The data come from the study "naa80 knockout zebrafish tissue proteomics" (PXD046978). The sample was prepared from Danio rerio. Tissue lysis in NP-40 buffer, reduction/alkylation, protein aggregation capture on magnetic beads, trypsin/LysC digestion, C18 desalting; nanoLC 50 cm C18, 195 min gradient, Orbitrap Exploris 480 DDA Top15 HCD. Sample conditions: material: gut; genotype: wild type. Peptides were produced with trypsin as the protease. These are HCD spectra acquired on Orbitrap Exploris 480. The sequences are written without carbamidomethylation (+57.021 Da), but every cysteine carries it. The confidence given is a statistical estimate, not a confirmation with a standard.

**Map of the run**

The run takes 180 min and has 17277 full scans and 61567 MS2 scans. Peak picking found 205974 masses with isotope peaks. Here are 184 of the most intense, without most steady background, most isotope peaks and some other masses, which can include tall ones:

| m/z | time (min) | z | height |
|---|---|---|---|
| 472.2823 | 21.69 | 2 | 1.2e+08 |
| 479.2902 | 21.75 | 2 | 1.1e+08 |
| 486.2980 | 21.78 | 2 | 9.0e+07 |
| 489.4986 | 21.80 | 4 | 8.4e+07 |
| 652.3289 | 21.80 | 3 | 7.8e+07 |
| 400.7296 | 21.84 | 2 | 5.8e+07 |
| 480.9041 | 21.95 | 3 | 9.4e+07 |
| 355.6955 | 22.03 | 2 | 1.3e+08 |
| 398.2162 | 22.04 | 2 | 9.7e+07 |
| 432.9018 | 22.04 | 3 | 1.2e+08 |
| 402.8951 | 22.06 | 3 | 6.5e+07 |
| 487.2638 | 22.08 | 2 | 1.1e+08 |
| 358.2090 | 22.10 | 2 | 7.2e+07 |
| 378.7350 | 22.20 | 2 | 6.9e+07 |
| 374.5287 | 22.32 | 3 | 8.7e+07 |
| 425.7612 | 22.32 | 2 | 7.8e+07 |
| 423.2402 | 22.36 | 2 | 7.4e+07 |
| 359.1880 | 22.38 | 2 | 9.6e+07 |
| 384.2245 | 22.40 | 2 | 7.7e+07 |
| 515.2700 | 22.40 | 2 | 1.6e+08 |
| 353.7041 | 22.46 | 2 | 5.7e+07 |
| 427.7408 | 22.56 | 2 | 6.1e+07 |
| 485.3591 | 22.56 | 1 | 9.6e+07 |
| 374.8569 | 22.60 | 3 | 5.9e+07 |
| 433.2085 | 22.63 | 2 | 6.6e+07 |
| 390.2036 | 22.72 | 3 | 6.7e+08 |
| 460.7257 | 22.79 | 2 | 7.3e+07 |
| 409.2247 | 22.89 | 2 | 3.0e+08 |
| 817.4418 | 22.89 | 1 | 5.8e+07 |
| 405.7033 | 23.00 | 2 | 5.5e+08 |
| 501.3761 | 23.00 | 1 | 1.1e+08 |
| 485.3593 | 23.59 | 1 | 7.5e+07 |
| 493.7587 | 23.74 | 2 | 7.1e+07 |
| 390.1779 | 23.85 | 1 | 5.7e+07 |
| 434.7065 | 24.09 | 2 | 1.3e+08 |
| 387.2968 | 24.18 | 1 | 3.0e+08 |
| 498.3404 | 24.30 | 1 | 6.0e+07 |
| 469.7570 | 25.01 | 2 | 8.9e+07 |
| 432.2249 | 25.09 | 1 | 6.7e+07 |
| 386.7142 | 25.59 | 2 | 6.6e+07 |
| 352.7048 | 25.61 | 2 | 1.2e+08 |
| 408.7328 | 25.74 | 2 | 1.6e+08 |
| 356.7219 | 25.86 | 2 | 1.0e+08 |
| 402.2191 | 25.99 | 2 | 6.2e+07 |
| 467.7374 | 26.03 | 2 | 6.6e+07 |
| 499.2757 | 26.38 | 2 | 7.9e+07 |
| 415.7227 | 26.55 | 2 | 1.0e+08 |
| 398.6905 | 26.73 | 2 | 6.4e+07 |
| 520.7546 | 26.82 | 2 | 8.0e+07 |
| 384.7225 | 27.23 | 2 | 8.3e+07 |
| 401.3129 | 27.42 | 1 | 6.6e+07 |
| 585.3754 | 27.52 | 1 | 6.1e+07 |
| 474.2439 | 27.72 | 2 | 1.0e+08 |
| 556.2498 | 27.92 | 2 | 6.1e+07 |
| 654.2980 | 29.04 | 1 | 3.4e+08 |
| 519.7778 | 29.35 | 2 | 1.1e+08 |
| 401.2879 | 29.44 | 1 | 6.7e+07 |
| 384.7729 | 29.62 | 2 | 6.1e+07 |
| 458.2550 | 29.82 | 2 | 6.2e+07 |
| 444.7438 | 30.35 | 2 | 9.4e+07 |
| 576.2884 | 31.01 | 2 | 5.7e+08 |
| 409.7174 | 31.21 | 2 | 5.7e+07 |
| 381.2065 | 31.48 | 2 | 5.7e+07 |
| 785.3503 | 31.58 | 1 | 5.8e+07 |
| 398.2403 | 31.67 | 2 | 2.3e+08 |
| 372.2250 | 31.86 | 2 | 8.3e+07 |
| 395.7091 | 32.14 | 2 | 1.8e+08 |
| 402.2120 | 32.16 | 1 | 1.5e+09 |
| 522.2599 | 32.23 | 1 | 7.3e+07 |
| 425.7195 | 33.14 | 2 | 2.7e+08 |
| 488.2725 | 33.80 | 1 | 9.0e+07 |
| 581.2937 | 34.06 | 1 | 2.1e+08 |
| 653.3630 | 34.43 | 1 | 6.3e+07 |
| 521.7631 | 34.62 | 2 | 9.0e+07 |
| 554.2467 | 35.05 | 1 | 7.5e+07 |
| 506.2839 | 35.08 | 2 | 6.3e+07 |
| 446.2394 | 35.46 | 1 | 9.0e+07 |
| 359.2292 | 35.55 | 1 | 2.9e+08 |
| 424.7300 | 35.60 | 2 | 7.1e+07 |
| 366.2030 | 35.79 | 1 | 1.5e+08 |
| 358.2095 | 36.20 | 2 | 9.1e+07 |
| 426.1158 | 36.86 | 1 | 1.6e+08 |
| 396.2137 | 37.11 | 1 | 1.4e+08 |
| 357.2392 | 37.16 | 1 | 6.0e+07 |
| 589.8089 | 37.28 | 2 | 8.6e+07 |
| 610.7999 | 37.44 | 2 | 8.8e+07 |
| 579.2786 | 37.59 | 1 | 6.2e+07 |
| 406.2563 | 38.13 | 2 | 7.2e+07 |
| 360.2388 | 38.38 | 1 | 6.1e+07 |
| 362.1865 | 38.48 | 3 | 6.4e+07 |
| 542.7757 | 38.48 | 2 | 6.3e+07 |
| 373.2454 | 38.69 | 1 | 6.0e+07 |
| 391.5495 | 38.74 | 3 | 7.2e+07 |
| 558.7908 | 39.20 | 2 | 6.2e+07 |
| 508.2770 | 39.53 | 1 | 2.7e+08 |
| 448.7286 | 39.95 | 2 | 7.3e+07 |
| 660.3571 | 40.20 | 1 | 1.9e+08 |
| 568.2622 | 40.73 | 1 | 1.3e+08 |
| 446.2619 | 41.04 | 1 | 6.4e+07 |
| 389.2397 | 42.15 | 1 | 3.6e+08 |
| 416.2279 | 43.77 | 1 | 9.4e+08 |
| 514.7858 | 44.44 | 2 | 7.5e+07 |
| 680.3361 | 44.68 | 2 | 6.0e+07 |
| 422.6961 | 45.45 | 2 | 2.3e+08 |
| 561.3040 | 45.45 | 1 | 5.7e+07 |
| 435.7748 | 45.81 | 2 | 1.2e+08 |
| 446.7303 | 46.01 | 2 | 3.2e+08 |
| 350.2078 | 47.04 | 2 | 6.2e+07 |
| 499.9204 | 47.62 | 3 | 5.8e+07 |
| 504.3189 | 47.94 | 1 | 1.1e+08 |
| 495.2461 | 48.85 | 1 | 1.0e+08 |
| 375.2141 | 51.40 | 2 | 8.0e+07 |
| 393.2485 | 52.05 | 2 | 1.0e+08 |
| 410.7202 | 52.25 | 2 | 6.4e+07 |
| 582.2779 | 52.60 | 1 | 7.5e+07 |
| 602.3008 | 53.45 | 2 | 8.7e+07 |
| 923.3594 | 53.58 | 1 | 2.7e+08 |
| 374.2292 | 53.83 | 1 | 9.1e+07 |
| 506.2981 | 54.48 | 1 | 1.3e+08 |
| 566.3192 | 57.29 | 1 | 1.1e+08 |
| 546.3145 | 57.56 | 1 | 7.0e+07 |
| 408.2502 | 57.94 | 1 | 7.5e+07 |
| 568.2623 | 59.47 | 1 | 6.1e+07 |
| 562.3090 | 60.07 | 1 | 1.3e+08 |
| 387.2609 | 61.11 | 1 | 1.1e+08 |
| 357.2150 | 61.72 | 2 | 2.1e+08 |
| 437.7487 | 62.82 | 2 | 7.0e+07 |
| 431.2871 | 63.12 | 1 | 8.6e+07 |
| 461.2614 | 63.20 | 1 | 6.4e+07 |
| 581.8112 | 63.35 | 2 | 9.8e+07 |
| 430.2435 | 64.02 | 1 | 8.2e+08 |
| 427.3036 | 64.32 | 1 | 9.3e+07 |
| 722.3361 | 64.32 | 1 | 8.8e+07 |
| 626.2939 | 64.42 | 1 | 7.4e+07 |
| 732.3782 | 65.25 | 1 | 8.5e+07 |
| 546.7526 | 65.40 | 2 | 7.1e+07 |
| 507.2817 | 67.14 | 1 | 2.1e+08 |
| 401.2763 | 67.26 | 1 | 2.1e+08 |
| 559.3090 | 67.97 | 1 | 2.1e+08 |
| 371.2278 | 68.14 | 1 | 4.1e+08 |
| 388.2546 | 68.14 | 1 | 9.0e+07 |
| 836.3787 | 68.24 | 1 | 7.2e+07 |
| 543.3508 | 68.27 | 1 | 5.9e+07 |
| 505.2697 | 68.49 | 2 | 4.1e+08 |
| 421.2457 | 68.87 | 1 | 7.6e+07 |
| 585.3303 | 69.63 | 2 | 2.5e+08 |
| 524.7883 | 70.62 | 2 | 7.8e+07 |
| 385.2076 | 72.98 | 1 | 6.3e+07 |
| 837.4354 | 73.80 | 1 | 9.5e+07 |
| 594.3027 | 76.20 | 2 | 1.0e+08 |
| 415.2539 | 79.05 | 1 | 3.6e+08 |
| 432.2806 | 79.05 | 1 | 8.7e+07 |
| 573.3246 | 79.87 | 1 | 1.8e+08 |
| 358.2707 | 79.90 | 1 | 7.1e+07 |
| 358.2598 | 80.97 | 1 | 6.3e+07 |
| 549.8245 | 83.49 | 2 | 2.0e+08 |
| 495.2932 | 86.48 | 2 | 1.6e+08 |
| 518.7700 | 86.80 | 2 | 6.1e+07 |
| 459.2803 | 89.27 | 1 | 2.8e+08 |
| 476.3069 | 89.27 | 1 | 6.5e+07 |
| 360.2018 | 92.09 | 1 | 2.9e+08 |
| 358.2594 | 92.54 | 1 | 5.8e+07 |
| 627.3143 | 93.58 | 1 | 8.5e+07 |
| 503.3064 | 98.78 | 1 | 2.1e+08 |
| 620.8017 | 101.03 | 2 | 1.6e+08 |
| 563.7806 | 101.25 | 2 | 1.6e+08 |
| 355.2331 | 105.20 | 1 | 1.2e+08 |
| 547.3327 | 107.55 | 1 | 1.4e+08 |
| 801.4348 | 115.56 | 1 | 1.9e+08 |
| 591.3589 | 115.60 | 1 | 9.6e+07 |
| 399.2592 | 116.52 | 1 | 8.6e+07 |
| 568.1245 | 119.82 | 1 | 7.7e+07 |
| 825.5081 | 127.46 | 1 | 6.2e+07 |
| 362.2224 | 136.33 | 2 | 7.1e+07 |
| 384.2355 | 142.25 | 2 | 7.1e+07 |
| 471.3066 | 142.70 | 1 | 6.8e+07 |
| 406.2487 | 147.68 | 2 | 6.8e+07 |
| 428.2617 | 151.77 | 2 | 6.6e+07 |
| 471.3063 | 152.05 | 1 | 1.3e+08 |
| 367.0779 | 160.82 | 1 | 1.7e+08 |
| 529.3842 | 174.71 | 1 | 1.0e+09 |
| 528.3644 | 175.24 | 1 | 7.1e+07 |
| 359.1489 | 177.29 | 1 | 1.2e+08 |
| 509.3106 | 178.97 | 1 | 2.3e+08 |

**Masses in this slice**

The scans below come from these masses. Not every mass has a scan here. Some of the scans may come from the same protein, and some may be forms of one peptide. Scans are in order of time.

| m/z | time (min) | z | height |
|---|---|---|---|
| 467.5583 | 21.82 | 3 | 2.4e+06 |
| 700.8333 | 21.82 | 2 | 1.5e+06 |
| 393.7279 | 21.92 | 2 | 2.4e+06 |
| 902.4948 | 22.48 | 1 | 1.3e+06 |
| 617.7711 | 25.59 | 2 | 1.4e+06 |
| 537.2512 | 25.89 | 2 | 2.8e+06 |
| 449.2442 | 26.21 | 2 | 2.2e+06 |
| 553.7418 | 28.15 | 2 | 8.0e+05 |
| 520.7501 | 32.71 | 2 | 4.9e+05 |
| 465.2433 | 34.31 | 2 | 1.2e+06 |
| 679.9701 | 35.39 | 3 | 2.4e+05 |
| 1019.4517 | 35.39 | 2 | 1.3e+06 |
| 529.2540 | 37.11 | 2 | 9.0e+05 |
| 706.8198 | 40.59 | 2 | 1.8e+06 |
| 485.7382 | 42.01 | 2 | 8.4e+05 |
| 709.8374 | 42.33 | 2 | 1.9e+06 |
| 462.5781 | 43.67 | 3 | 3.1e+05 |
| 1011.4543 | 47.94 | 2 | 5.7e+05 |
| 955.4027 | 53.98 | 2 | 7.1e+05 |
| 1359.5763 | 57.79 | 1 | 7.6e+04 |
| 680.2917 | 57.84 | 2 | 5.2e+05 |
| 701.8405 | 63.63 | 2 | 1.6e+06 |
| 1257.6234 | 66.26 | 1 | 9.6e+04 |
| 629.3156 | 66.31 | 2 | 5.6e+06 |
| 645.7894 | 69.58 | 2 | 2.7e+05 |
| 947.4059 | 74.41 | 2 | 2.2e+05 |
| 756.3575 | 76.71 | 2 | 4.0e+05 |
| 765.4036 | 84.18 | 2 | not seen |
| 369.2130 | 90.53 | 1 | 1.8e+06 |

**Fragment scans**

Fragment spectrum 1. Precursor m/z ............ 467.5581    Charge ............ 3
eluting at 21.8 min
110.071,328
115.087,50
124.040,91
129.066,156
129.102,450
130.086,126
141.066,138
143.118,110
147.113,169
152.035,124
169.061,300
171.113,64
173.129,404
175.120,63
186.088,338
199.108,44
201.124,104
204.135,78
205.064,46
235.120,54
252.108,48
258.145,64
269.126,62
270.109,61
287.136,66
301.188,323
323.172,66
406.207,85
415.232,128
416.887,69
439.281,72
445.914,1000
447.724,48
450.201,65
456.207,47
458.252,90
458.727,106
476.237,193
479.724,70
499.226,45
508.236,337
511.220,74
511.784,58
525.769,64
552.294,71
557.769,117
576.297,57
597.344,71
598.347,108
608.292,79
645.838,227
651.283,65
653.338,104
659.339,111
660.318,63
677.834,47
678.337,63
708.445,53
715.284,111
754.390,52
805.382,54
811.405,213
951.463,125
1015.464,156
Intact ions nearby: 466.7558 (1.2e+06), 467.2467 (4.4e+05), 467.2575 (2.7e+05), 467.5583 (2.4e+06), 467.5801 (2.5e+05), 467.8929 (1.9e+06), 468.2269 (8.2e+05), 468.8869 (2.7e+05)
Proposed sequence: GQTVGM[+15.9949]GTTHNPGK - high
Source protein: Villin-1 (vil1, F1QVU3)
Fragment matches: 147.11 is y1 +K | 204.14 is y2 +G | 301.19 is y3 +P | 415.23 is y4 +N | 552.29 is y5 +H | 653.34 is y6 +T | 754.39 is y7 +T | 811.41 is y8 +G | 406.21 is y8++ | 479.72 is y9++ +M[+15.9949] | 1015.46 is y10 +G | 508.24 is y10++ | 557.77 is y11++ +V | 608.29 is y12++ +T | 186.09 is b2 +GQ | 287.14 is b3 +T | 129.10 is y1-H2O | 130.09 is y1-NH3 | 447.72 is y9-CH4SO++ | 951.46 is y10-CH4SO | 476.24 is y10-CH4SO++ | 499.23 is y10-H2O++ | 525.77 is y11-CH4SO++ | 576.30 is y12-CH4SO++ | 169.06 is b2-NH3 | 269.13 is b3-H2O | 270.11 is b3-NH3 | 258.15 is internal TVG | 110.07 is immonium H

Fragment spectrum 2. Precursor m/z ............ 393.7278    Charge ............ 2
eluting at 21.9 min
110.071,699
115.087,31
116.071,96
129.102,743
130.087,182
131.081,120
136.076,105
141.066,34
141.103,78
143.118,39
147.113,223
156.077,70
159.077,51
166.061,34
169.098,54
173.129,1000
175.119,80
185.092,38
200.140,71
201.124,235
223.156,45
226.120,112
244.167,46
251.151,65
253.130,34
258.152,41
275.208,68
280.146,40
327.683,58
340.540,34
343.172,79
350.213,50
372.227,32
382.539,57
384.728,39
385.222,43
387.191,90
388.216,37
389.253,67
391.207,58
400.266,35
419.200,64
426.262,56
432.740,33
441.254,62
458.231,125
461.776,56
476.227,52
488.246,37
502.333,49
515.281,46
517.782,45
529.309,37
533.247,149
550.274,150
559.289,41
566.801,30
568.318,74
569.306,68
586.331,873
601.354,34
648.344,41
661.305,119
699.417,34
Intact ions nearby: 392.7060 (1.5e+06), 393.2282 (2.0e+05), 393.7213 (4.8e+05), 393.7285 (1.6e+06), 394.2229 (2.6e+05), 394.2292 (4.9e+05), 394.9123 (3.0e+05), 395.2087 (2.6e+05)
Proposed sequence: SLGERPK - high
Source protein: Villin-1 (vil1, F1QVU3)
Fragment matches: 147.11 is y1 +K | 244.17 is y2 +P | 400.27 is y3 +R | 529.31 is y4 +E | 586.33 is y5 +G | 699.42 is y6 +L | 350.21 is y6++ | 201.12 is b2 +SL | 387.19 is b4 +GE | 129.10 is y1-H2O | 130.09 is y1-NH3 | 568.32 is y5-H2O | 569.31 is y5-NH3 | 173.13 is a2 | 384.73 is precursor-H2O++ | 343.17 is internal GER

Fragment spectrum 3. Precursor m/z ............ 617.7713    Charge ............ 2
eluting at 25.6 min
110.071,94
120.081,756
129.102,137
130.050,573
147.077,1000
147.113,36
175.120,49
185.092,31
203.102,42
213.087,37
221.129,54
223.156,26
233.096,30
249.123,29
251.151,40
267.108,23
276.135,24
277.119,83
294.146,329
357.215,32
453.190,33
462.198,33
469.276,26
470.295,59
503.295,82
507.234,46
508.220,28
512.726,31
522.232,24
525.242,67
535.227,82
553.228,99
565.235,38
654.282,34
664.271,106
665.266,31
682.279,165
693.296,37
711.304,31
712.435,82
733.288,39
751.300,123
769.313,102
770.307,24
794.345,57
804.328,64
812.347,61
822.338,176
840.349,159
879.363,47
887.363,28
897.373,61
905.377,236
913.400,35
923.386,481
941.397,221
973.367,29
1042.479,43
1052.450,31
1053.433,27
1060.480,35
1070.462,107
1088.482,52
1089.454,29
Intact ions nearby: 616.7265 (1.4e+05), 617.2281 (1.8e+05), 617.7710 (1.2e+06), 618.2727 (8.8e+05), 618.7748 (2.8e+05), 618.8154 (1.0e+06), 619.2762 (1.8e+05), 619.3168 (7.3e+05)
Proposed sequence: ETQGHESATFQ - high
Source protein: Villin-1 (vil1, F1QVU3)
Fragment matches: 147.08 is y1 +Q | 294.15 is y2 +F | 277.12 is b5++ | 682.28 is b6 +E | 769.31 is b7 +S | 840.35 is b8 +A | 941.40 is b9 +T | 130.05 is y1-NH3 | 276.14 is y2-H2O | 213.09 is b2-H2O | 535.23 is b5-H2O | 664.27 is b6-H2O | 751.30 is b7-H2O | 822.34 is b8-H2O | 923.39 is b9-H2O | 462.20 is b9-H2O++ | 1070.46 is b10-H2O | 203.10 is a2 | 654.28 is a6 | 913.40 is a9 | 221.13 is internal TF-CO | 249.12 is internal TF | 267.11 is internal HE | 110.07 is immonium H | 120.08 is immonium F

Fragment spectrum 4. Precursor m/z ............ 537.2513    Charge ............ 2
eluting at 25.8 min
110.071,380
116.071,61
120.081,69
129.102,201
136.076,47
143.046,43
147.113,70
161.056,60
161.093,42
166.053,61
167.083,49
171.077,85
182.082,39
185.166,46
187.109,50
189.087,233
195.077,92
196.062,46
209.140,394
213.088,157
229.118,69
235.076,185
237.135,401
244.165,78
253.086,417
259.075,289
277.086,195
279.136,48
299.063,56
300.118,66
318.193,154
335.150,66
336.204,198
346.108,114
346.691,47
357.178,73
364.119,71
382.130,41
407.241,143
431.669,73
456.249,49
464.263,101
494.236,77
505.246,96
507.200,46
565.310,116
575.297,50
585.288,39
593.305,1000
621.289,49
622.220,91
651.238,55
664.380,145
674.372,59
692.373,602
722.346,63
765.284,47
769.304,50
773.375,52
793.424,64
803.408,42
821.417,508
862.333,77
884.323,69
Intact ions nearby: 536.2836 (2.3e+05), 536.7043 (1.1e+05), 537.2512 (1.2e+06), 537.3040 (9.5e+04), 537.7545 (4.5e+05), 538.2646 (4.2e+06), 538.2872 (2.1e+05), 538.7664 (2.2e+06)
Proposed sequence: HVVAGEVEM[+15.9949]S - high
Source protein: Villin-1 (vil1, F1QVU3)
Fragment matches: 253.09 is y2 +M[+15.9949]S | 382.13 is y3 +E | 237.14 is b2 +HV | 336.20 is b3 +V | 407.24 is b4 +A | 464.26 is b5 +G | 593.31 is b6 +E | 692.37 is b7 +V | 346.69 is b7++ | 821.42 is b8 +E | 189.09 is y2-CH4SO | 235.08 is y2-H2O | 364.12 is y3-H2O | 318.19 is b3-H2O | 575.30 is b6-H2O | 803.41 is b8-H2O | 209.14 is a2 | 565.31 is a6 | 664.38 is a7 | 793.42 is a8 | 229.12 is internal EV | 259.08 is internal EM[+15.9949]-H2O | 277.09 is internal EM[+15.9949] | 357.18 is internal VAGE | 110.07 is immonium H

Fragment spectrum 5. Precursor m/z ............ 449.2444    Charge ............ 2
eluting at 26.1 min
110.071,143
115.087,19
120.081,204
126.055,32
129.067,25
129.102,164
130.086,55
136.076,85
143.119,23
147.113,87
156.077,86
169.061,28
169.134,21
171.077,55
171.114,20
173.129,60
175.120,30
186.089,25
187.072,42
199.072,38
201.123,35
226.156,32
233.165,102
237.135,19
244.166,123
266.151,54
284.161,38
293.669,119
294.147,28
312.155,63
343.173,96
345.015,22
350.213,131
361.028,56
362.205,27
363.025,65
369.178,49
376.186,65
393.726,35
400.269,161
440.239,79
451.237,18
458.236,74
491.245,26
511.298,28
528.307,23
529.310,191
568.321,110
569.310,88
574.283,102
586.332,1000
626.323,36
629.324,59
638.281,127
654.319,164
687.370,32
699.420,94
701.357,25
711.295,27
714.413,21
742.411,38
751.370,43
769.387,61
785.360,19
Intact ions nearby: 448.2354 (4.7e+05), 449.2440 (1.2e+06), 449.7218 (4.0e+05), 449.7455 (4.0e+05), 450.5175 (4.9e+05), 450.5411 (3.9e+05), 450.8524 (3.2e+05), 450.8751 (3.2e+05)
Against scan 2, this peptide measures about 111.03 Da heavier. Shared peaks include scan 2's y1, y2, y3, y4, y5, y6 and y6++. Shifted by that mass: that scan's b2 to 312.16 (b3 here).
Proposed sequence: [-17.0265]-QSLGERPK - high
Source protein: Villin-1 (vil1, F1QVU3)
Fragment matches: 147.11 is y1 +K | 244.17 is y2 +P | 400.27 is y3 +R | 529.31 is y4 +E | 586.33 is y5 +G | 293.67 is y5++ | 699.42 is y6 +L | 350.21 is y6++ | 393.73 is y7++ +S | 199.07 is b2 +[-17.0265]-QS | 312.16 is b3 +L | 369.18 is b4 +G | 654.32 is b6 +ER | 751.37 is b7 +P | 376.19 is b7++ | 129.10 is y1-H2O | 130.09 is y1-NH3 | 226.16 is y2-H2O | 511.30 is y4-H2O | 568.32 is y5-H2O | 569.31 is y5-NH3 | 294.15 is b3-H2O | 171.08 is a2 | 284.16 is a3 | 626.32 is a6 | 440.24 is precursor-H2O++ | 143.12 is internal LG-CO | 169.06 is internal GE-H2O | 171.11 is internal LG | 173.13 is internal SL-CO | 187.07 is internal GE | 201.12 is internal SL | 343.17 is internal GER

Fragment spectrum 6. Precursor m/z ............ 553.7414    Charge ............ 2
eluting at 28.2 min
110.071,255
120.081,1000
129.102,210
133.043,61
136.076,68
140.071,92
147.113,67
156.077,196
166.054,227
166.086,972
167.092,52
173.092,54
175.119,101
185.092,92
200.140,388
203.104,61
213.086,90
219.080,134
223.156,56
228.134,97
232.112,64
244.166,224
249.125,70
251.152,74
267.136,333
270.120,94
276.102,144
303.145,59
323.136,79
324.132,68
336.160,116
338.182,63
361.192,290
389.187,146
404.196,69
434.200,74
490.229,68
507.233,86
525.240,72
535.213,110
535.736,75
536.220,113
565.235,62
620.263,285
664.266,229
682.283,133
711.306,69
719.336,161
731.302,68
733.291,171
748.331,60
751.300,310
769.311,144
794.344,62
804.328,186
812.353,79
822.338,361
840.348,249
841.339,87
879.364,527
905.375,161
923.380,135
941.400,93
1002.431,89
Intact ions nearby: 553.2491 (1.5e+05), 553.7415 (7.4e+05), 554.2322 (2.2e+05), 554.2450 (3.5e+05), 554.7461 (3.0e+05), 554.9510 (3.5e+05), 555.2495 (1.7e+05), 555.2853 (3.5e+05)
Against scan 3, this peptide measures about 128.06 Da lighter. Recurring here: that scan's b6, b7, b8 and b9. Shifted by that mass: scan 3's y2 to 166.09 (y1 here).
Proposed sequence: ETQGHESATF - high
Source protein: Villin-1 (vil1, F1QVU3)
Fragment matches: 166.09 is y1 +F | 267.14 is y2 +T | 748.33 is y7 | 682.28 is b6 | 769.31 is b7 +S | 840.35 is b8 +A | 941.40 is b9 +T | 249.13 is y2-H2O | 213.09 is b2-H2O | 536.22 is b5-NH3 | 664.27 is b6-H2O | 751.30 is b7-H2O | 822.34 is b8-H2O | 923.38 is b9-H2O | 203.10 is a2 | 812.35 is a8 | 173.09 is internal AT | 324.13 is internal GHE | 110.07 is immonium H | 120.08 is immonium F | 167.09 is y1 isotope

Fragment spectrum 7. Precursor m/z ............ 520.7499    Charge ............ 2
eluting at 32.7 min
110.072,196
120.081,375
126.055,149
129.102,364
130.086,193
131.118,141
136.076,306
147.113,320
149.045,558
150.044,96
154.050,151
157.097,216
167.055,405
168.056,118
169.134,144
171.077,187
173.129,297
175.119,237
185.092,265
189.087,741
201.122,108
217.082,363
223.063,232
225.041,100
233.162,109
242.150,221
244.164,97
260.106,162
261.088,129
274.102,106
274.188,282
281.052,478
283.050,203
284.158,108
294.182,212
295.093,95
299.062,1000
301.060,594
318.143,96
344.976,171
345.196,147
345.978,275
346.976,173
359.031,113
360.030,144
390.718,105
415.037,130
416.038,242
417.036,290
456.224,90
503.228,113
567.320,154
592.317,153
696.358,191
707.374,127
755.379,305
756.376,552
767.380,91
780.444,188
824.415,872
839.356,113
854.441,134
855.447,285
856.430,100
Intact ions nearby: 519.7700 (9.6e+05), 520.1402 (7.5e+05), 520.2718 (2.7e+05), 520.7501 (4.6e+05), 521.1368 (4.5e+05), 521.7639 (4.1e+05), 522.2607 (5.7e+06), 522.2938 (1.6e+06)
Proposed sequence: SEGAESSVFK - high
Source protein: Villin-1 (vil1, F1QVU3)
Fragment matches: 147.11 is y1 +K | 294.18 is y2 +F | 567.32 is y5 +SSV | 284.16 is y5++ | 696.36 is y6 +E | 824.42 is y8 +GA | 217.08 is b2 +SE | 274.10 is b3 +G | 129.10 is y1-H2O | 130.09 is y1-NH3 | 189.09 is a2 | 120.08 is immonium F

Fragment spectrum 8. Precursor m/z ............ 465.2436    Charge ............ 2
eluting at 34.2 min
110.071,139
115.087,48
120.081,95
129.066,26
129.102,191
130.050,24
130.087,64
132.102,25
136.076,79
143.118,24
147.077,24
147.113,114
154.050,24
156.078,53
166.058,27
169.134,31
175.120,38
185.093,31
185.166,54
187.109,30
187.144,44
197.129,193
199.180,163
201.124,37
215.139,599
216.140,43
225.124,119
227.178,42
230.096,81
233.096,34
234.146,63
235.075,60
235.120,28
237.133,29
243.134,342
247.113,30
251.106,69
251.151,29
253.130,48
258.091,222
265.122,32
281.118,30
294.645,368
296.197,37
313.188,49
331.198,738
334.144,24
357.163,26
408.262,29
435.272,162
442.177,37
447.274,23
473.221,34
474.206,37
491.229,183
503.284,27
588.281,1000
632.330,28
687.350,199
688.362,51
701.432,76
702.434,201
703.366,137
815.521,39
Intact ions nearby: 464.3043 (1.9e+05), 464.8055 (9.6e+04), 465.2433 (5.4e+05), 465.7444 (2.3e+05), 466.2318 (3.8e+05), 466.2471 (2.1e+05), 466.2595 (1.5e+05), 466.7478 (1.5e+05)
Proposed sequence: ELVPCPSK - high
Source protein: Villin-1 (vil1, F1QVU3)
Fragment matches: 147.11 is y1 +K | 234.15 is y2 +S | 331.20 is y3 +P | 491.23 is y4 +C | 588.28 is y5 +P | 294.65 is y5++ | 687.35 is y6 +V | 243.13 is b2 +EL | 129.10 is y1-H2O | 130.09 is y1-NH3 | 313.19 is y3-H2O | 473.22 is y4-H2O | 474.21 is y4-NH3 | 225.12 is b2-H2O | 215.14 is a2 | 169.13 is internal VP-CO | 185.09 is internal PS | 197.13 is internal VP | 230.10 is internal PC-CO | 258.09 is internal PC | 442.18 is internal PCPS | 216.14 is a2 isotope

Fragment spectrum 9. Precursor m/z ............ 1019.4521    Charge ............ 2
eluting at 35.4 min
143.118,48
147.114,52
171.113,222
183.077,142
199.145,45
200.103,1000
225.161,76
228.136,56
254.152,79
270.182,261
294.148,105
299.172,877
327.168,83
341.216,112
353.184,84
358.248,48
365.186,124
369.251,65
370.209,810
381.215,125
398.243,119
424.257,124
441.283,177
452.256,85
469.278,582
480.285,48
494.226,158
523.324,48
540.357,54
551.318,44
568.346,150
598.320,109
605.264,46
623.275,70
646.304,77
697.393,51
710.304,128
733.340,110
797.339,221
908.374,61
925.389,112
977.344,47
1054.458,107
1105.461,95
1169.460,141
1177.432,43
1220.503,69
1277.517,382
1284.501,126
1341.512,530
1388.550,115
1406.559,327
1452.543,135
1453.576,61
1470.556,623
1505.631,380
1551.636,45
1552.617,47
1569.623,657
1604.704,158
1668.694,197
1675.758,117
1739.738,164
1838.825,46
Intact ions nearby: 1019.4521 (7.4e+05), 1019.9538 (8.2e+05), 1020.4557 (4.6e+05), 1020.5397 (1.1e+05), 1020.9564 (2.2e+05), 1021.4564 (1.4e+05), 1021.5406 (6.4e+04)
Proposed sequence: AQVAVVEGDDEQSSEEAM[+15.9949]K - high
Source protein: Villin-1 (vil1, F1QVU3)
Fragment matches: 147.11 is y1 +K | 294.15 is y2 +M[+15.9949] | 365.19 is y3 +A | 494.23 is y4 +E | 623.28 is y5 +E | 710.30 is y6 +S | 797.34 is y7 +S | 925.39 is y8 +Q | 1169.46 is y10 +DE | 1284.50 is y11 +D | 1341.51 is y12 +G | 1470.56 is y13 +E | 1569.62 is y14 +V | 1668.69 is y15 +V | 1739.74 is y16 +A | 200.10 is b2 +AQ | 299.17 is b3 +V | 370.21 is b4 +A | 469.28 is b5 +V | 568.35 is b6 +V | 697.39 is b7 +E | 605.26 is y5-H2O | 646.30 is y6-CH4SO | 733.34 is y7-CH4SO | 908.37 is y8-NH3 | 1105.46 is y10-CH4SO | 1277.52 is y12-CH4SO | 1406.56 is y13-CH4SO | 1452.54 is y13-H2O | 1505.63 is y14-CH4SO | 1604.70 is y15-CH4SO | 183.08 is b2-NH3 | 353.18 is b4-NH3 | 452.26 is b5-NH3 | 551.32 is b6-NH3 | 441.28 is a5 | 143.12 is internal VA-CO | 171.11 is internal VA | 199.15 is internal VV | 228.14 is internal QV | 270.18 is internal VAV | 369.25 is internal VAVV | 398.24 is internal QVAV

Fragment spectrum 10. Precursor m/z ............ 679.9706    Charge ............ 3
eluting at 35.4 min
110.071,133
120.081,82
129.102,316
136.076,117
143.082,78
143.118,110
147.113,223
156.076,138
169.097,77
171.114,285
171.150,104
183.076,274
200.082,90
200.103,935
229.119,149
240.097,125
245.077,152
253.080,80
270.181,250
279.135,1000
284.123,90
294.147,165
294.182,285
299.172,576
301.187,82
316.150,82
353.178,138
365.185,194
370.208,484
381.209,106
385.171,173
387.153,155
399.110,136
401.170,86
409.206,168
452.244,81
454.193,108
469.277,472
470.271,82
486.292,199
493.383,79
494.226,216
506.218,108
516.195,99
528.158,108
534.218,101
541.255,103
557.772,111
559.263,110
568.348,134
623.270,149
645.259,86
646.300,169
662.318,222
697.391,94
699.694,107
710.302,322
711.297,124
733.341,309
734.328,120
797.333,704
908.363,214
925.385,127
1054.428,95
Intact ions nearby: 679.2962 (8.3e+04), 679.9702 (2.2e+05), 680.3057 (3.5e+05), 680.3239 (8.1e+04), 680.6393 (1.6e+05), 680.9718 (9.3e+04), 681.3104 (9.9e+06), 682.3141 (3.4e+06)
The same neutral mass as scan 9, at another charge and at about the same time. Recurring here: scan 9's y1, y2, y3, y4, y5, y6, y7 and y8.
Proposed sequence: AQVAVVEGDDEQSSEEAM[+15.9949]K - high
Source protein: Villin-1 (vil1, F1QVU3)
Fragment matches: 147.11 is y1 +K | 294.15 is y2 +M[+15.9949] | 365.19 is y3 +A | 494.23 is y4 +E | 623.27 is y5 +E | 710.30 is y6 +S | 797.33 is y7 +S | 925.39 is y8 +Q | 1054.43 is y9 +E | 200.10 is b2 +AQ | 299.17 is b3 +V | 370.21 is b4 +A | 469.28 is b5 +V | 568.35 is b6 +V | 697.39 is b7 +E | 129.10 is y1-H2O | 301.19 is y3-CH4SO | 646.30 is y6-CH4SO | 733.34 is y7-CH4SO | 908.36 is y8-NH3 | 454.19 is y8-H2O++ | 183.08 is b2-NH3 | 353.18 is b4-NH3 | 452.24 is b5-NH3 | 143.12 is internal VA-CO | 171.11 is internal VA | 229.12 is internal VE | 245.08 is internal DE | 270.18 is internal VAV

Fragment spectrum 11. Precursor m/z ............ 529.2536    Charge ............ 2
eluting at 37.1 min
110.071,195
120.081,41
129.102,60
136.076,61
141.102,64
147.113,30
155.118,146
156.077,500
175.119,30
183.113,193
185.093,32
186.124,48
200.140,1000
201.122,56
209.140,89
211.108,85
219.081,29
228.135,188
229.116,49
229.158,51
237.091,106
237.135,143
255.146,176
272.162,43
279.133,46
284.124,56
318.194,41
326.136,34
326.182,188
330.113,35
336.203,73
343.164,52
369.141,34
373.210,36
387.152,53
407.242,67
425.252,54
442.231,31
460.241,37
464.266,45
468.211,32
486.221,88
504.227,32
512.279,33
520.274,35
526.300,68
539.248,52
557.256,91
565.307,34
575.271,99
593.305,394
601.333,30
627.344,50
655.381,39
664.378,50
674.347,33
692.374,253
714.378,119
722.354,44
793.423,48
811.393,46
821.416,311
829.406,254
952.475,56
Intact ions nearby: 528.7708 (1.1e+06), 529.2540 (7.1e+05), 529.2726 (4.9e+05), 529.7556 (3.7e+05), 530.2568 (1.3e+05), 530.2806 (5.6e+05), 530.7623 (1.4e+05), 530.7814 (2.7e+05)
Relative to scan 4, this peptide measures about 16.00 Da lighter. The peaks in common include scan 4's b2, b3, b4, b5, b6, b7 and b8. Shifted by that mass: scan 4's y2 to 237.09.
Proposed sequence: HVVAGEVEMS - high
Source protein: Villin-1 (vil1, F1QVU3)
Fragment matches: 237.09 is y2 +MS | 237.14 is b2 +HV | 336.20 is b3 +V | 407.24 is b4 +A | 464.27 is b5 +G | 593.31 is b6 +E | 692.37 is b7 +V | 821.42 is b8 +E | 219.08 is y2-H2O | 318.19 is b3-H2O | 209.14 is a2 | 565.31 is a6 | 664.38 is a7 | 793.42 is a8 | 228.14 is internal VAG | 110.07 is immonium H

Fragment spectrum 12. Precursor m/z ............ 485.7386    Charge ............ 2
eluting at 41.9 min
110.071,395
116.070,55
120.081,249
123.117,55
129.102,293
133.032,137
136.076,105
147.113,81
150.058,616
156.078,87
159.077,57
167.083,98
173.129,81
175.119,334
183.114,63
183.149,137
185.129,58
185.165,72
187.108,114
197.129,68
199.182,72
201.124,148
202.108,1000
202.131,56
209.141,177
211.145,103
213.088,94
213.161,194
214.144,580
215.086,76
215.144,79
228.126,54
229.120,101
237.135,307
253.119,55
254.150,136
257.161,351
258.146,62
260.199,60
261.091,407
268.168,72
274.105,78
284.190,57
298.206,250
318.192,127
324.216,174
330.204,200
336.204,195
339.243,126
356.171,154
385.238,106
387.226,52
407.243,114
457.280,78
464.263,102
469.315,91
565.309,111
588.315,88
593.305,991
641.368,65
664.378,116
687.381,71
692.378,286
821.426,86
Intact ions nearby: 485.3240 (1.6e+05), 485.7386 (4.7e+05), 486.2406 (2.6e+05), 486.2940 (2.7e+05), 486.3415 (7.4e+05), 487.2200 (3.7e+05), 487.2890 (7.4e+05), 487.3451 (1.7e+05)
Compared with scan 11, the neutral mass is about 87.03 Da lighter. The peaks in common include that scan's b2, b3, b4, b5, b6, b7 and b8. Moved by the same mass: that scan's y2 to 150.06 (y1 here).
Proposed sequence: HVVAGEVEM - high
Source protein: Villin-1 (vil1, F1QVU3)
Fragment matches: 150.06 is y1 +M | 237.14 is b2 +HV | 336.20 is b3 +V | 407.24 is b4 +A | 464.26 is b5 +G | 593.31 is b6 +E | 692.38 is b7 +V | 821.43 is b8 +E | 261.09 is y2-H2O | 318.19 is b3-H2O | 209.14 is a2 | 565.31 is a6 | 664.38 is a7 | 110.07 is immonium H

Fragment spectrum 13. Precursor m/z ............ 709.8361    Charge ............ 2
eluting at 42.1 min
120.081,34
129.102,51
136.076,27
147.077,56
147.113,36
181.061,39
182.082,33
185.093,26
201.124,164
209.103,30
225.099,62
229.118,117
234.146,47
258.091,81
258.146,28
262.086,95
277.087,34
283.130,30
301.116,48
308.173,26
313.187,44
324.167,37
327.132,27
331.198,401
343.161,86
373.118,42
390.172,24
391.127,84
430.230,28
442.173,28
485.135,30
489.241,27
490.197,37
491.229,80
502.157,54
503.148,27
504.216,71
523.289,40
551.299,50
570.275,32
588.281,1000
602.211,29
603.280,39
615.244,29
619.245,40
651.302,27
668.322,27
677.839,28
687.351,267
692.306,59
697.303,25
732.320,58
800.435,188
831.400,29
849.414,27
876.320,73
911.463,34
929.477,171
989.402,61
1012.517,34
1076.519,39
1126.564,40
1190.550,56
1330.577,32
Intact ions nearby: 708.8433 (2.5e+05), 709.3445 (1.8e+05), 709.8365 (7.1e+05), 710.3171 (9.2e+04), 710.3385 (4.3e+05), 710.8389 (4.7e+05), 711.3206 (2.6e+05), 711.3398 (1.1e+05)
Against scan 8, the neutral mass is about 489.18 Da heavier. Shared peaks include scan 8's y1, y2, y3, y4, y5 and y6. Moved by the same mass: scan 8's b2 to 732.32 (b6 here).
Proposed sequence: VENM[+15.9949]ELVPCPSK - high
Source protein: Villin-1 (vil1, F1QVU3)
Fragment matches: 147.11 is y1 +K | 234.15 is y2 +S | 331.20 is y3 +P | 491.23 is y4 +C | 588.28 is y5 +P | 687.35 is y6 +V | 800.44 is y7 +L | 929.48 is y8 +E | 1076.52 is y9 +M[+15.9949] | 1190.55 is y10 +N | 229.12 is b2 +VE | 343.16 is b3 +N | 490.20 is b4 +M[+15.9949] | 619.25 is b5 +E | 732.32 is b6 +L | 831.40 is b7 +V | 129.10 is y1-H2O | 313.19 is y3-H2O | 570.28 is y5-H2O | 911.46 is y8-H2O | 1012.52 is y9-CH4SO | 1126.56 is y10-CH4SO | 651.30 is y11-H2O++ | 602.21 is b5-NH3 | 668.32 is b6-CH4SO | 201.12 is a2 | 677.84 is precursor-CH4SO++ | 185.09 is internal PS | 258.09 is internal PC | 262.09 is internal NM[+15.9949] | 277.09 is internal M[+15.9949]E | 373.12 is internal ENM[+15.9949]-H2O | 390.17 is internal M[+15.9949]EL | 391.13 is internal ENM[+15.9949] | 442.17 is internal PCPS | 489.24 is internal M[+15.9949]ELV | 504.22 is internal NM[+15.9949]EL

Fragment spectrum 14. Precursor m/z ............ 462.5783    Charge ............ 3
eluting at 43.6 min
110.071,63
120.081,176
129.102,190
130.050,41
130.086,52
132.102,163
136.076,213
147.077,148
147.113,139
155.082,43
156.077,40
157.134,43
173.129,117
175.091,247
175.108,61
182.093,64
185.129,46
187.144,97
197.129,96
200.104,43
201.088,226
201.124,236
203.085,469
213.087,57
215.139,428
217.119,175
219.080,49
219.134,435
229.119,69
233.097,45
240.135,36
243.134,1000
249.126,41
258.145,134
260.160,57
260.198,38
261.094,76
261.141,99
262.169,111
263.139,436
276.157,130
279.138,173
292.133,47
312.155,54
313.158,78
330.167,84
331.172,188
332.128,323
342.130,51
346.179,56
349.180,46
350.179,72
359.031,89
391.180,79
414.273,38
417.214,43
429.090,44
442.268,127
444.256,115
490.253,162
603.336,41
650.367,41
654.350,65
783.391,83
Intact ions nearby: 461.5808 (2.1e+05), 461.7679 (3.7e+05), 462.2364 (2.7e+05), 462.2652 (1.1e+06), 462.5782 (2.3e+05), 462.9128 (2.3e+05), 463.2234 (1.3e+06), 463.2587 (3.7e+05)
Proposed sequence: KEAIPDEIVDEK - fairly high
Source protein: Villin-1 (vil1, F1QVU3)
Fragment matches: 147.11 is y1 +K | 276.16 is y2 +E | 391.18 is y3 +D | 490.25 is y4 +V | 603.34 is y5 +I | 258.15 is b2 +KE | 442.27 is b4 +AI | 654.35 is b6 +PD | 783.39 is b7 +E | 129.10 is y1-H2O | 130.09 is y1-NH3 | 240.14 is b2-H2O | 312.16 is b3-NH3 | 414.27 is a4

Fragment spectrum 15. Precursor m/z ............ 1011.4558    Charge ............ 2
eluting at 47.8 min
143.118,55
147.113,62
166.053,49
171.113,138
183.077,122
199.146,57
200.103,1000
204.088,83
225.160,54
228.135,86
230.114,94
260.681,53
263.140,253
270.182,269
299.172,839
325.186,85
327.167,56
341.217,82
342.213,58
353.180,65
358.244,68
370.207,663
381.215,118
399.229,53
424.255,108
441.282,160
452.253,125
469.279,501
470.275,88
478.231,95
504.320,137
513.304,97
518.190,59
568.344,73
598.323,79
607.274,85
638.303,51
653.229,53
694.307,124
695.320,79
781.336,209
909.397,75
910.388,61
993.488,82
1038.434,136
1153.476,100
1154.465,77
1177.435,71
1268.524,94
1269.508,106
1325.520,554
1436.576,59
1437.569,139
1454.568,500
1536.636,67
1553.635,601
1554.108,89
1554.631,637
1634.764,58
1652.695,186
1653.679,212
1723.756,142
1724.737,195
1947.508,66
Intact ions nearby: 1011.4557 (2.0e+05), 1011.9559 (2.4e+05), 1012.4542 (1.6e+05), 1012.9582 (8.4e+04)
Compared with scan 9, this peptide measures about 15.99 Da lighter. Shared peaks include scan 9's b2, b3, b4, b5, b6 and y1. Shifted by that mass: that scan's y4 to 478.23, y5 to 607.27, y6 to 694.31, y7 to 781.34, y8 to 909.40.
Proposed sequence: AQVAVVEGDDEQSSEEAMK - high
Source protein: Villin-1 (vil1, F1QVU3)
Fragment matches: 147.11 is y1 +K | 478.23 is y4 +EAM | 607.27 is y5 +E | 694.31 is y6 +S | 781.34 is y7 +S | 909.40 is y8 +Q | 1038.43 is y9 +E | 1153.48 is y10 +D | 1325.52 is y12 +GD | 1454.57 is y13 +E | 1553.64 is y14 +V | 1652.70 is y15 +V | 1723.76 is y16 +A | 200.10 is b2 +AQ | 299.17 is b3 +V | 370.21 is b4 +A | 469.28 is b5 +V | 568.34 is b6 +V | 1436.58 is y13-H2O | 183.08 is b2-NH3 | 353.18 is b4-NH3 | 452.25 is b5-NH3 | 342.21 is a4 | 441.28 is a5 | 143.12 is internal VA-CO | 171.11 is internal VA | 199.15 is internal VV | 228.14 is internal QV | 270.18 is internal VAV | 1554.63 is y14 isotope

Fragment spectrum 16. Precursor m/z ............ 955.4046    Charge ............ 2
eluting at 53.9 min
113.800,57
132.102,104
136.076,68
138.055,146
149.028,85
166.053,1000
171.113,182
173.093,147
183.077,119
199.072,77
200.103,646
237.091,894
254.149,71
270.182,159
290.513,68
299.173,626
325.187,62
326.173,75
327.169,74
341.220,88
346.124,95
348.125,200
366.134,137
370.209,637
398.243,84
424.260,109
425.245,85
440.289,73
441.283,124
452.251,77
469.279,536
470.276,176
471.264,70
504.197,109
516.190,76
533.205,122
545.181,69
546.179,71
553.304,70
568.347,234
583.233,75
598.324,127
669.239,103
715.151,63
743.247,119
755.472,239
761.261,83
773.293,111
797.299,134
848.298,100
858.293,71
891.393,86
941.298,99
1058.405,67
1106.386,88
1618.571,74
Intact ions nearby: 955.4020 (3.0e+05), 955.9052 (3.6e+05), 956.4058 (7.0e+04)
Relative to scan 9, the neutral mass is about 128.10 Da lighter. Recurring here: that scan's b2, b3, b4, b5 and b6. Shifted by that mass: scan 9's y2 to 166.05 (y1 here), y3 to 237.09 (y2 here), y4 to 366.13 (y3 here), y7 to 669.24 (y6 here), y8 to 797.30 (y7 here).
Proposed sequence: AQVAVVEGDDEQSSEEAM[+15.9949] - high
Source protein: Villin-1 (vil1, F1QVU3)
Fragment matches: 166.05 is y1 +M[+15.9949] | 237.09 is y2 +A | 366.13 is y3 +E | 669.24 is y6 +SSE | 797.30 is y7 +Q | 200.10 is b2 +AQ | 299.17 is b3 +V | 370.21 is b4 +A | 469.28 is b5 +V | 568.35 is b6 +V | 173.09 is y2-CH4SO | 348.13 is y3-H2O | 183.08 is b2-NH3 | 452.25 is b5-NH3 | 441.28 is a5 | 171.11 is internal VA | 270.18 is internal VAV | 346.12 is internal SEE | 398.24 is internal QVAV

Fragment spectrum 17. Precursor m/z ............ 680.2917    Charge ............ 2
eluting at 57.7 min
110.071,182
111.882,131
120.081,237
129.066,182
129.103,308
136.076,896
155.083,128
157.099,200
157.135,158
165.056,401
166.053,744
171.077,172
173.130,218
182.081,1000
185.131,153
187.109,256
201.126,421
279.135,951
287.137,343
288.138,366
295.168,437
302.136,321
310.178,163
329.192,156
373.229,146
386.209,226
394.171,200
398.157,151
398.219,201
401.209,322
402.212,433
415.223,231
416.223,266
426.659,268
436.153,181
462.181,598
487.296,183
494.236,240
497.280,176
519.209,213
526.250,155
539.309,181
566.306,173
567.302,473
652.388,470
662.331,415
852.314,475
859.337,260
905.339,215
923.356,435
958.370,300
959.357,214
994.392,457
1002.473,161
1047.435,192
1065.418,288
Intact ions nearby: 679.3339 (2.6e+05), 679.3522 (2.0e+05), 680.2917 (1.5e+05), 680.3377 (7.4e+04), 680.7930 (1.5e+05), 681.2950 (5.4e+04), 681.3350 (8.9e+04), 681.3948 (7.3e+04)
Proposed sequence: STSQDEM[+15.9949]GAAAIY - high
Source protein: Villin-1 (vil1, F1QVU3)
Fragment matches: 182.08 is y1 +Y | 295.17 is y2 +I | 519.21 is b5 | 852.31 is b8 +EM[+15.9949]G | 923.36 is b9 +A | 994.39 is b10 +A | 1065.42 is b11 +A | 171.08 is b2-H2O | 905.34 is b9-H2O | 1047.44 is b11-H2O | 136.08 is immonium Y

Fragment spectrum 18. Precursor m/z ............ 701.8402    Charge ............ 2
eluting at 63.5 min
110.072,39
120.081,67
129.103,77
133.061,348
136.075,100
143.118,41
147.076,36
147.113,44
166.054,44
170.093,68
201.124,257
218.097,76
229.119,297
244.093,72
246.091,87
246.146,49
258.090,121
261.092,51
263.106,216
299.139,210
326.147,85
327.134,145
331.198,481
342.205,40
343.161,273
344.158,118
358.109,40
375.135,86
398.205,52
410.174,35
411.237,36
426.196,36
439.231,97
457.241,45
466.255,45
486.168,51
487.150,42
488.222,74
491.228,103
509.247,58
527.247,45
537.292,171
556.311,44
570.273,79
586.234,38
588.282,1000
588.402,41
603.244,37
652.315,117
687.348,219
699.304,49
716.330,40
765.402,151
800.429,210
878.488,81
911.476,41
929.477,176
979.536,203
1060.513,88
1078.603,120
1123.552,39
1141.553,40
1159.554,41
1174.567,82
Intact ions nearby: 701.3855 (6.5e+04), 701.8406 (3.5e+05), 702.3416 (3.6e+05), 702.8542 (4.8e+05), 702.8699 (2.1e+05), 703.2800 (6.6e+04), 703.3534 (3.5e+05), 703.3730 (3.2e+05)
Against scan 13, this peptide measures about 15.99 Da lighter. The peaks in common include that scan's b3, y1, y3, y4, y5, y6, y7 and y8. Moved by the same mass: that scan's b5 to 603.24, b6 to 716.33, y9 to 1060.51, y10 to 1174.57.
Proposed sequence: VENMELVPCPSK - high
Source protein: Villin-1 (vil1, F1QVU3)
Fragment matches: 147.11 is y1 +K | 331.20 is y3 +PS | 491.23 is y4 +C | 588.28 is y5 +P | 687.35 is y6 +V | 800.43 is y7 +L | 929.48 is y8 +E | 1060.51 is y9 +M | 1174.57 is y10 +N | 229.12 is b2 +VE | 343.16 is b3 +N | 603.24 is b5 +ME | 716.33 is b6 +L | 129.10 is y1-H2O | 570.27 is y5-H2O | 911.48 is y8-H2O | 699.30 is b6-NH3 | 201.12 is a2 | 218.10 is internal NM-CO | 244.09 is internal EN | 246.09 is internal NM | 258.09 is internal PC | 261.09 is internal ME | 342.21 is internal ELV | 375.14 is internal ENM | 488.22 is internal NMEL

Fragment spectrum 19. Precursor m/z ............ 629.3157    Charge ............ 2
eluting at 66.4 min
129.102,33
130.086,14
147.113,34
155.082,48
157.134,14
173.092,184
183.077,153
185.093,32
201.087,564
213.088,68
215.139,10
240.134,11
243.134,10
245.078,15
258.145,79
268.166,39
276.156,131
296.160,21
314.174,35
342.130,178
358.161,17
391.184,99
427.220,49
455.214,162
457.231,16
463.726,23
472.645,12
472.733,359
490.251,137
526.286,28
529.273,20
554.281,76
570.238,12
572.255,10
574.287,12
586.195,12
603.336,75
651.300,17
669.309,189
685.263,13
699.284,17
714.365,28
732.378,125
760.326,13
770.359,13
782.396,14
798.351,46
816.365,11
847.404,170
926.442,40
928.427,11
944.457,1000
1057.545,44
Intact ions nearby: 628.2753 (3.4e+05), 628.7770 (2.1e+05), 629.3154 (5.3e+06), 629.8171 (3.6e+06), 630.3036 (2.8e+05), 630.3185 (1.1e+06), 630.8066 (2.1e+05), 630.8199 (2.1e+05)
Relative to scan 14, this peptide measures about 128.10 Da lighter. The peaks in common include scan 14's y1, y2, y3, y4 and y5. Moved by the same mass: scan 14's b4 to 314.17 (b3 here).
Proposed sequence: EAIPDEIVDEK - high
Source protein: Villin-1 (vil1, F1QVU3)
Fragment matches: 147.11 is y1 +K | 276.16 is y2 +E | 391.18 is y3 +D | 490.25 is y4 +V | 603.34 is y5 +I | 732.38 is y6 +E | 847.40 is y7 +D | 944.46 is y8 +P | 472.73 is y8++ | 1057.55 is y9 +I | 529.27 is y9++ | 201.09 is b2 +EA | 314.17 is b3 +I | 129.10 is y1-H2O | 130.09 is y1-NH3 | 258.15 is y2-H2O | 714.37 is y6-H2O | 926.44 is y8-H2O | 463.73 is y8-H2O++ | 183.08 is b2-H2O | 296.16 is b3-H2O | 173.09 is a2 | 185.09 is internal PD-CO | 213.09 is internal PD | 215.14 is internal EI-CO | 243.13 is internal EI | 245.08 is internal DE | 342.13 is internal PDE | 358.16 is internal DEI | 455.21 is internal IPDE | 457.23 is internal DEIV | 554.28 is internal PDEIV | 669.31 is internal PDEIVD

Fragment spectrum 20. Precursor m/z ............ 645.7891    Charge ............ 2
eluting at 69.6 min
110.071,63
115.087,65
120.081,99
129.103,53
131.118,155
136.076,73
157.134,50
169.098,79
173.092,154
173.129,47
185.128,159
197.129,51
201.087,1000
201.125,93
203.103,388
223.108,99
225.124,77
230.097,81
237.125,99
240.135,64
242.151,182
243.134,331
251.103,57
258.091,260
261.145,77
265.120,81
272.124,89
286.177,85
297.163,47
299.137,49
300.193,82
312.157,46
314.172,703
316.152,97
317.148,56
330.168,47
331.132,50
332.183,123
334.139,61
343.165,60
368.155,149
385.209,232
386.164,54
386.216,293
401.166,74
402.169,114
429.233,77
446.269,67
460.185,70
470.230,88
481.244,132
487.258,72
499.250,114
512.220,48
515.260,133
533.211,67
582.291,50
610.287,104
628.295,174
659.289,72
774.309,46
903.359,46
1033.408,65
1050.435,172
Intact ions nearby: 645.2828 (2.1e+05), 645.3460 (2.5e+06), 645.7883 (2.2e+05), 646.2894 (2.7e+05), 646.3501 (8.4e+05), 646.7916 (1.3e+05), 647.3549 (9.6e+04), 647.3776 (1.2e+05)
Proposed sequence: VENM[+15.9949]ELVPCPS - very low
Source protein: Villin-1 (vil1, F1QVU3), if the peptide is right
Fragment matches: 203.10 is y2 +PS | 460.19 is y4 +PC | 343.17 is b3 +VEN | 201.13 is a2

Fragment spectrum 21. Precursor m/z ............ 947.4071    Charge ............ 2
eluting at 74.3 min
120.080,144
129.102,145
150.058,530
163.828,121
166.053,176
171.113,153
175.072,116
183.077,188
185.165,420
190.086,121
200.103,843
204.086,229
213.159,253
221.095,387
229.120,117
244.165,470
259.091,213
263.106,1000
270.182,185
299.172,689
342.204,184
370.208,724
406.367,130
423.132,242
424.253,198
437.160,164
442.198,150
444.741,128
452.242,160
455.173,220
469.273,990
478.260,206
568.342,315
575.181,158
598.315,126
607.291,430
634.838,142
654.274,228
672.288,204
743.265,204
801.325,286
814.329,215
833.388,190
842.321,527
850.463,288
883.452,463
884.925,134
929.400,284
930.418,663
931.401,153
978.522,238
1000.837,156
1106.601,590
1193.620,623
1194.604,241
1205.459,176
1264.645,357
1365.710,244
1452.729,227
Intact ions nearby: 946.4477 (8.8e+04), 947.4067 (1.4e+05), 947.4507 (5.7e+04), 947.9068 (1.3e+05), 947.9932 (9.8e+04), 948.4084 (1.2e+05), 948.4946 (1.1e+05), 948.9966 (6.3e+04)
Compared with scan 16, the neutral mass is about 15.99 Da lighter. Shared peaks include that scan's b2, b3, b4, b5 and b6. Shifted by that mass: scan 16's y1 to 150.06, y2 to 221.10.
Proposed sequence: AQVAVVEGDDEQSSEEAM - fairly high
Source protein: Villin-1 (vil1, F1QVU3)
Fragment matches: 150.06 is y1 +M | 221.10 is y2 +A | 200.10 is b2 +AQ | 299.17 is b3 +V | 370.21 is b4 +A | 469.27 is b5 +V | 568.34 is b6 +V | 183.08 is b2-NH3 | 452.24 is b5-NH3 | 270.18 is internal VAV

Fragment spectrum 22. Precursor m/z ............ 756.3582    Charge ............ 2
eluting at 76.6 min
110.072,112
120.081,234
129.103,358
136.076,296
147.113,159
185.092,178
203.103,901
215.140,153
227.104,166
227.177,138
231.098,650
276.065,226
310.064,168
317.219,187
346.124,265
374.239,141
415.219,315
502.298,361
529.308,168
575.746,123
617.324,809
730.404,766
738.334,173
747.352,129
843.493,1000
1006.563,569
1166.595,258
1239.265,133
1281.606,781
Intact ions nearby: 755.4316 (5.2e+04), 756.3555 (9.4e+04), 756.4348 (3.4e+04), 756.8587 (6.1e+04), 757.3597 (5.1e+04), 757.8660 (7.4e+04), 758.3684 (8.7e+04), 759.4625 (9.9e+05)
Proposed sequence: TEDCYLLDQGGIK - high
Source protein: Villin-1 (vil1, F1QVU3)
Fragment matches: 147.11 is y1 +K | 317.22 is y3 +GI | 374.24 is y4 +G | 502.30 is y5 +Q | 617.32 is y6 +D | 730.40 is y7 +L | 843.49 is y8 +L | 1006.56 is y9 +Y | 1166.60 is y10 +C | 1281.61 is y11 +D | 231.10 is b2 +TE | 346.12 is b3 +D | 129.10 is y1-H2O | 203.10 is a2 | 747.35 is precursor-H2O++ | 227.18 is internal LL | 276.07 is internal DC | 136.08 is immonium Y

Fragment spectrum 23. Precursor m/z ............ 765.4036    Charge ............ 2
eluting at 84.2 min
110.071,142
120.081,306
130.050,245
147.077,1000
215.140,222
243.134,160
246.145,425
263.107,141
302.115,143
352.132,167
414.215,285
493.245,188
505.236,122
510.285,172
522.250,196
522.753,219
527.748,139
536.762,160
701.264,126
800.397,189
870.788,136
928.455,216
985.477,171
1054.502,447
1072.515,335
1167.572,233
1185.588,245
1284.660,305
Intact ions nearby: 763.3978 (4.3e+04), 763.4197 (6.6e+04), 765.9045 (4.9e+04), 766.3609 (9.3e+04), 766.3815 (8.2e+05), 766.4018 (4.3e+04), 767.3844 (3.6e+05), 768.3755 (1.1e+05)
Proposed sequence: LYHISDAQGSLVVQ - high
Source protein: Villin-1 (vil1, F1QVU3)
Fragment matches: 147.08 is y1 +Q | 246.15 is y2 +V | 414.22 is b3 +LYH | 800.40 is b7 | 928.46 is b8 +Q | 985.48 is b9 +G | 493.25 is b9++ | 1072.52 is b10 +S | 536.76 is b10++ | 1185.59 is b11 +L | 1284.66 is b12 +V | 130.05 is y1-NH3 | 1054.50 is b10-H2O | 527.75 is b10-H2O++ | 1167.57 is b11-H2O | 110.07 is immonium H

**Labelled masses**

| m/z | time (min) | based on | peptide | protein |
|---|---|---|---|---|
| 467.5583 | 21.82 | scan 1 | GQTVGM[+15.9949]GTTHNPGK | vil1 |
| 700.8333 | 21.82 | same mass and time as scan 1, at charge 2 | GQTVGM[+15.9949]GTTHNPGK | vil1 |
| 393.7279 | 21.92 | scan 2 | SLGERPK | vil1 |
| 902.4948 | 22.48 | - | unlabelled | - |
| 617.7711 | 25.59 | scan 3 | ETQGHESATFQ | vil1 |
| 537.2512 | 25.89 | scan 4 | HVVAGEVEM[+15.9949]S | vil1 |
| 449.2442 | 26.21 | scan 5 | [-17.0265]-QSLGERPK | vil1 |
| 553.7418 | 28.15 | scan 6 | ETQGHESATF | vil1 |
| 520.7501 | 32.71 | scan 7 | SEGAESSVFK | vil1 |
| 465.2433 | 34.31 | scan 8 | ELVPCPSK | vil1 |
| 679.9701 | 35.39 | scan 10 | AQVAVVEGDDEQSSEEAM[+15.9949]K | vil1 |
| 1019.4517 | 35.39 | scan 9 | AQVAVVEGDDEQSSEEAM[+15.9949]K | vil1 |
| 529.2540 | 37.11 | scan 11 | HVVAGEVEMS | vil1 |
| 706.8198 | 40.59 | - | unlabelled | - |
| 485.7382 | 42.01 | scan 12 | HVVAGEVEM | vil1 |
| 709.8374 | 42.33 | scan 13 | VENM[+15.9949]ELVPCPSK | vil1 |
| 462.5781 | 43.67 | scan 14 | KEAIPDEIVDEK | vil1 |
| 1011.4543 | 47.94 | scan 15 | AQVAVVEGDDEQSSEEAMK | vil1 |
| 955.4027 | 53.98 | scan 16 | AQVAVVEGDDEQSSEEAM[+15.9949] | vil1 |
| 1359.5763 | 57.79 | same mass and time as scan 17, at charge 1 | STSQDEM[+15.9949]GAAAIY | vil1 |
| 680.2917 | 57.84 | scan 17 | STSQDEM[+15.9949]GAAAIY | vil1 |
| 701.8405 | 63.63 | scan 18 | VENMELVPCPSK | vil1 |
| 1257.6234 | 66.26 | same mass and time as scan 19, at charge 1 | EAIPDEIVDEK | vil1 |
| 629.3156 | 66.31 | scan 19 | EAIPDEIVDEK | vil1 |
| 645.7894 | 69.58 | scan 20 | VENM[+15.9949]ELVPCPS (only a guess) | vil1, if the peptide is right |
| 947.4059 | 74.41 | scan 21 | AQVAVVEGDDEQSSEEAM | vil1 |
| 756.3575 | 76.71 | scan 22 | TEDCYLLDQGGIK | vil1 |
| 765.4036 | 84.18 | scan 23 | LYHISDAQGSLVVQ | vil1 |
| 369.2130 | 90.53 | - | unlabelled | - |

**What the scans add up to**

- Scans 1, 2, 3, 4, 5, 6, 7, 8, 9, 10, 11, 12, 13, 14, 15, 16, 17, 18, 19, 21, 22 and 23: 17 peptides of Villin-1 (vil1, F1QVU3). These scans cover residues 25-36, 70-82, 99-109, 148-157, 207-225, 229-236, 239-250, 257-270, 284-296, 336-345 and 355-368 of its 834 residues. Scan 20 may belong here too.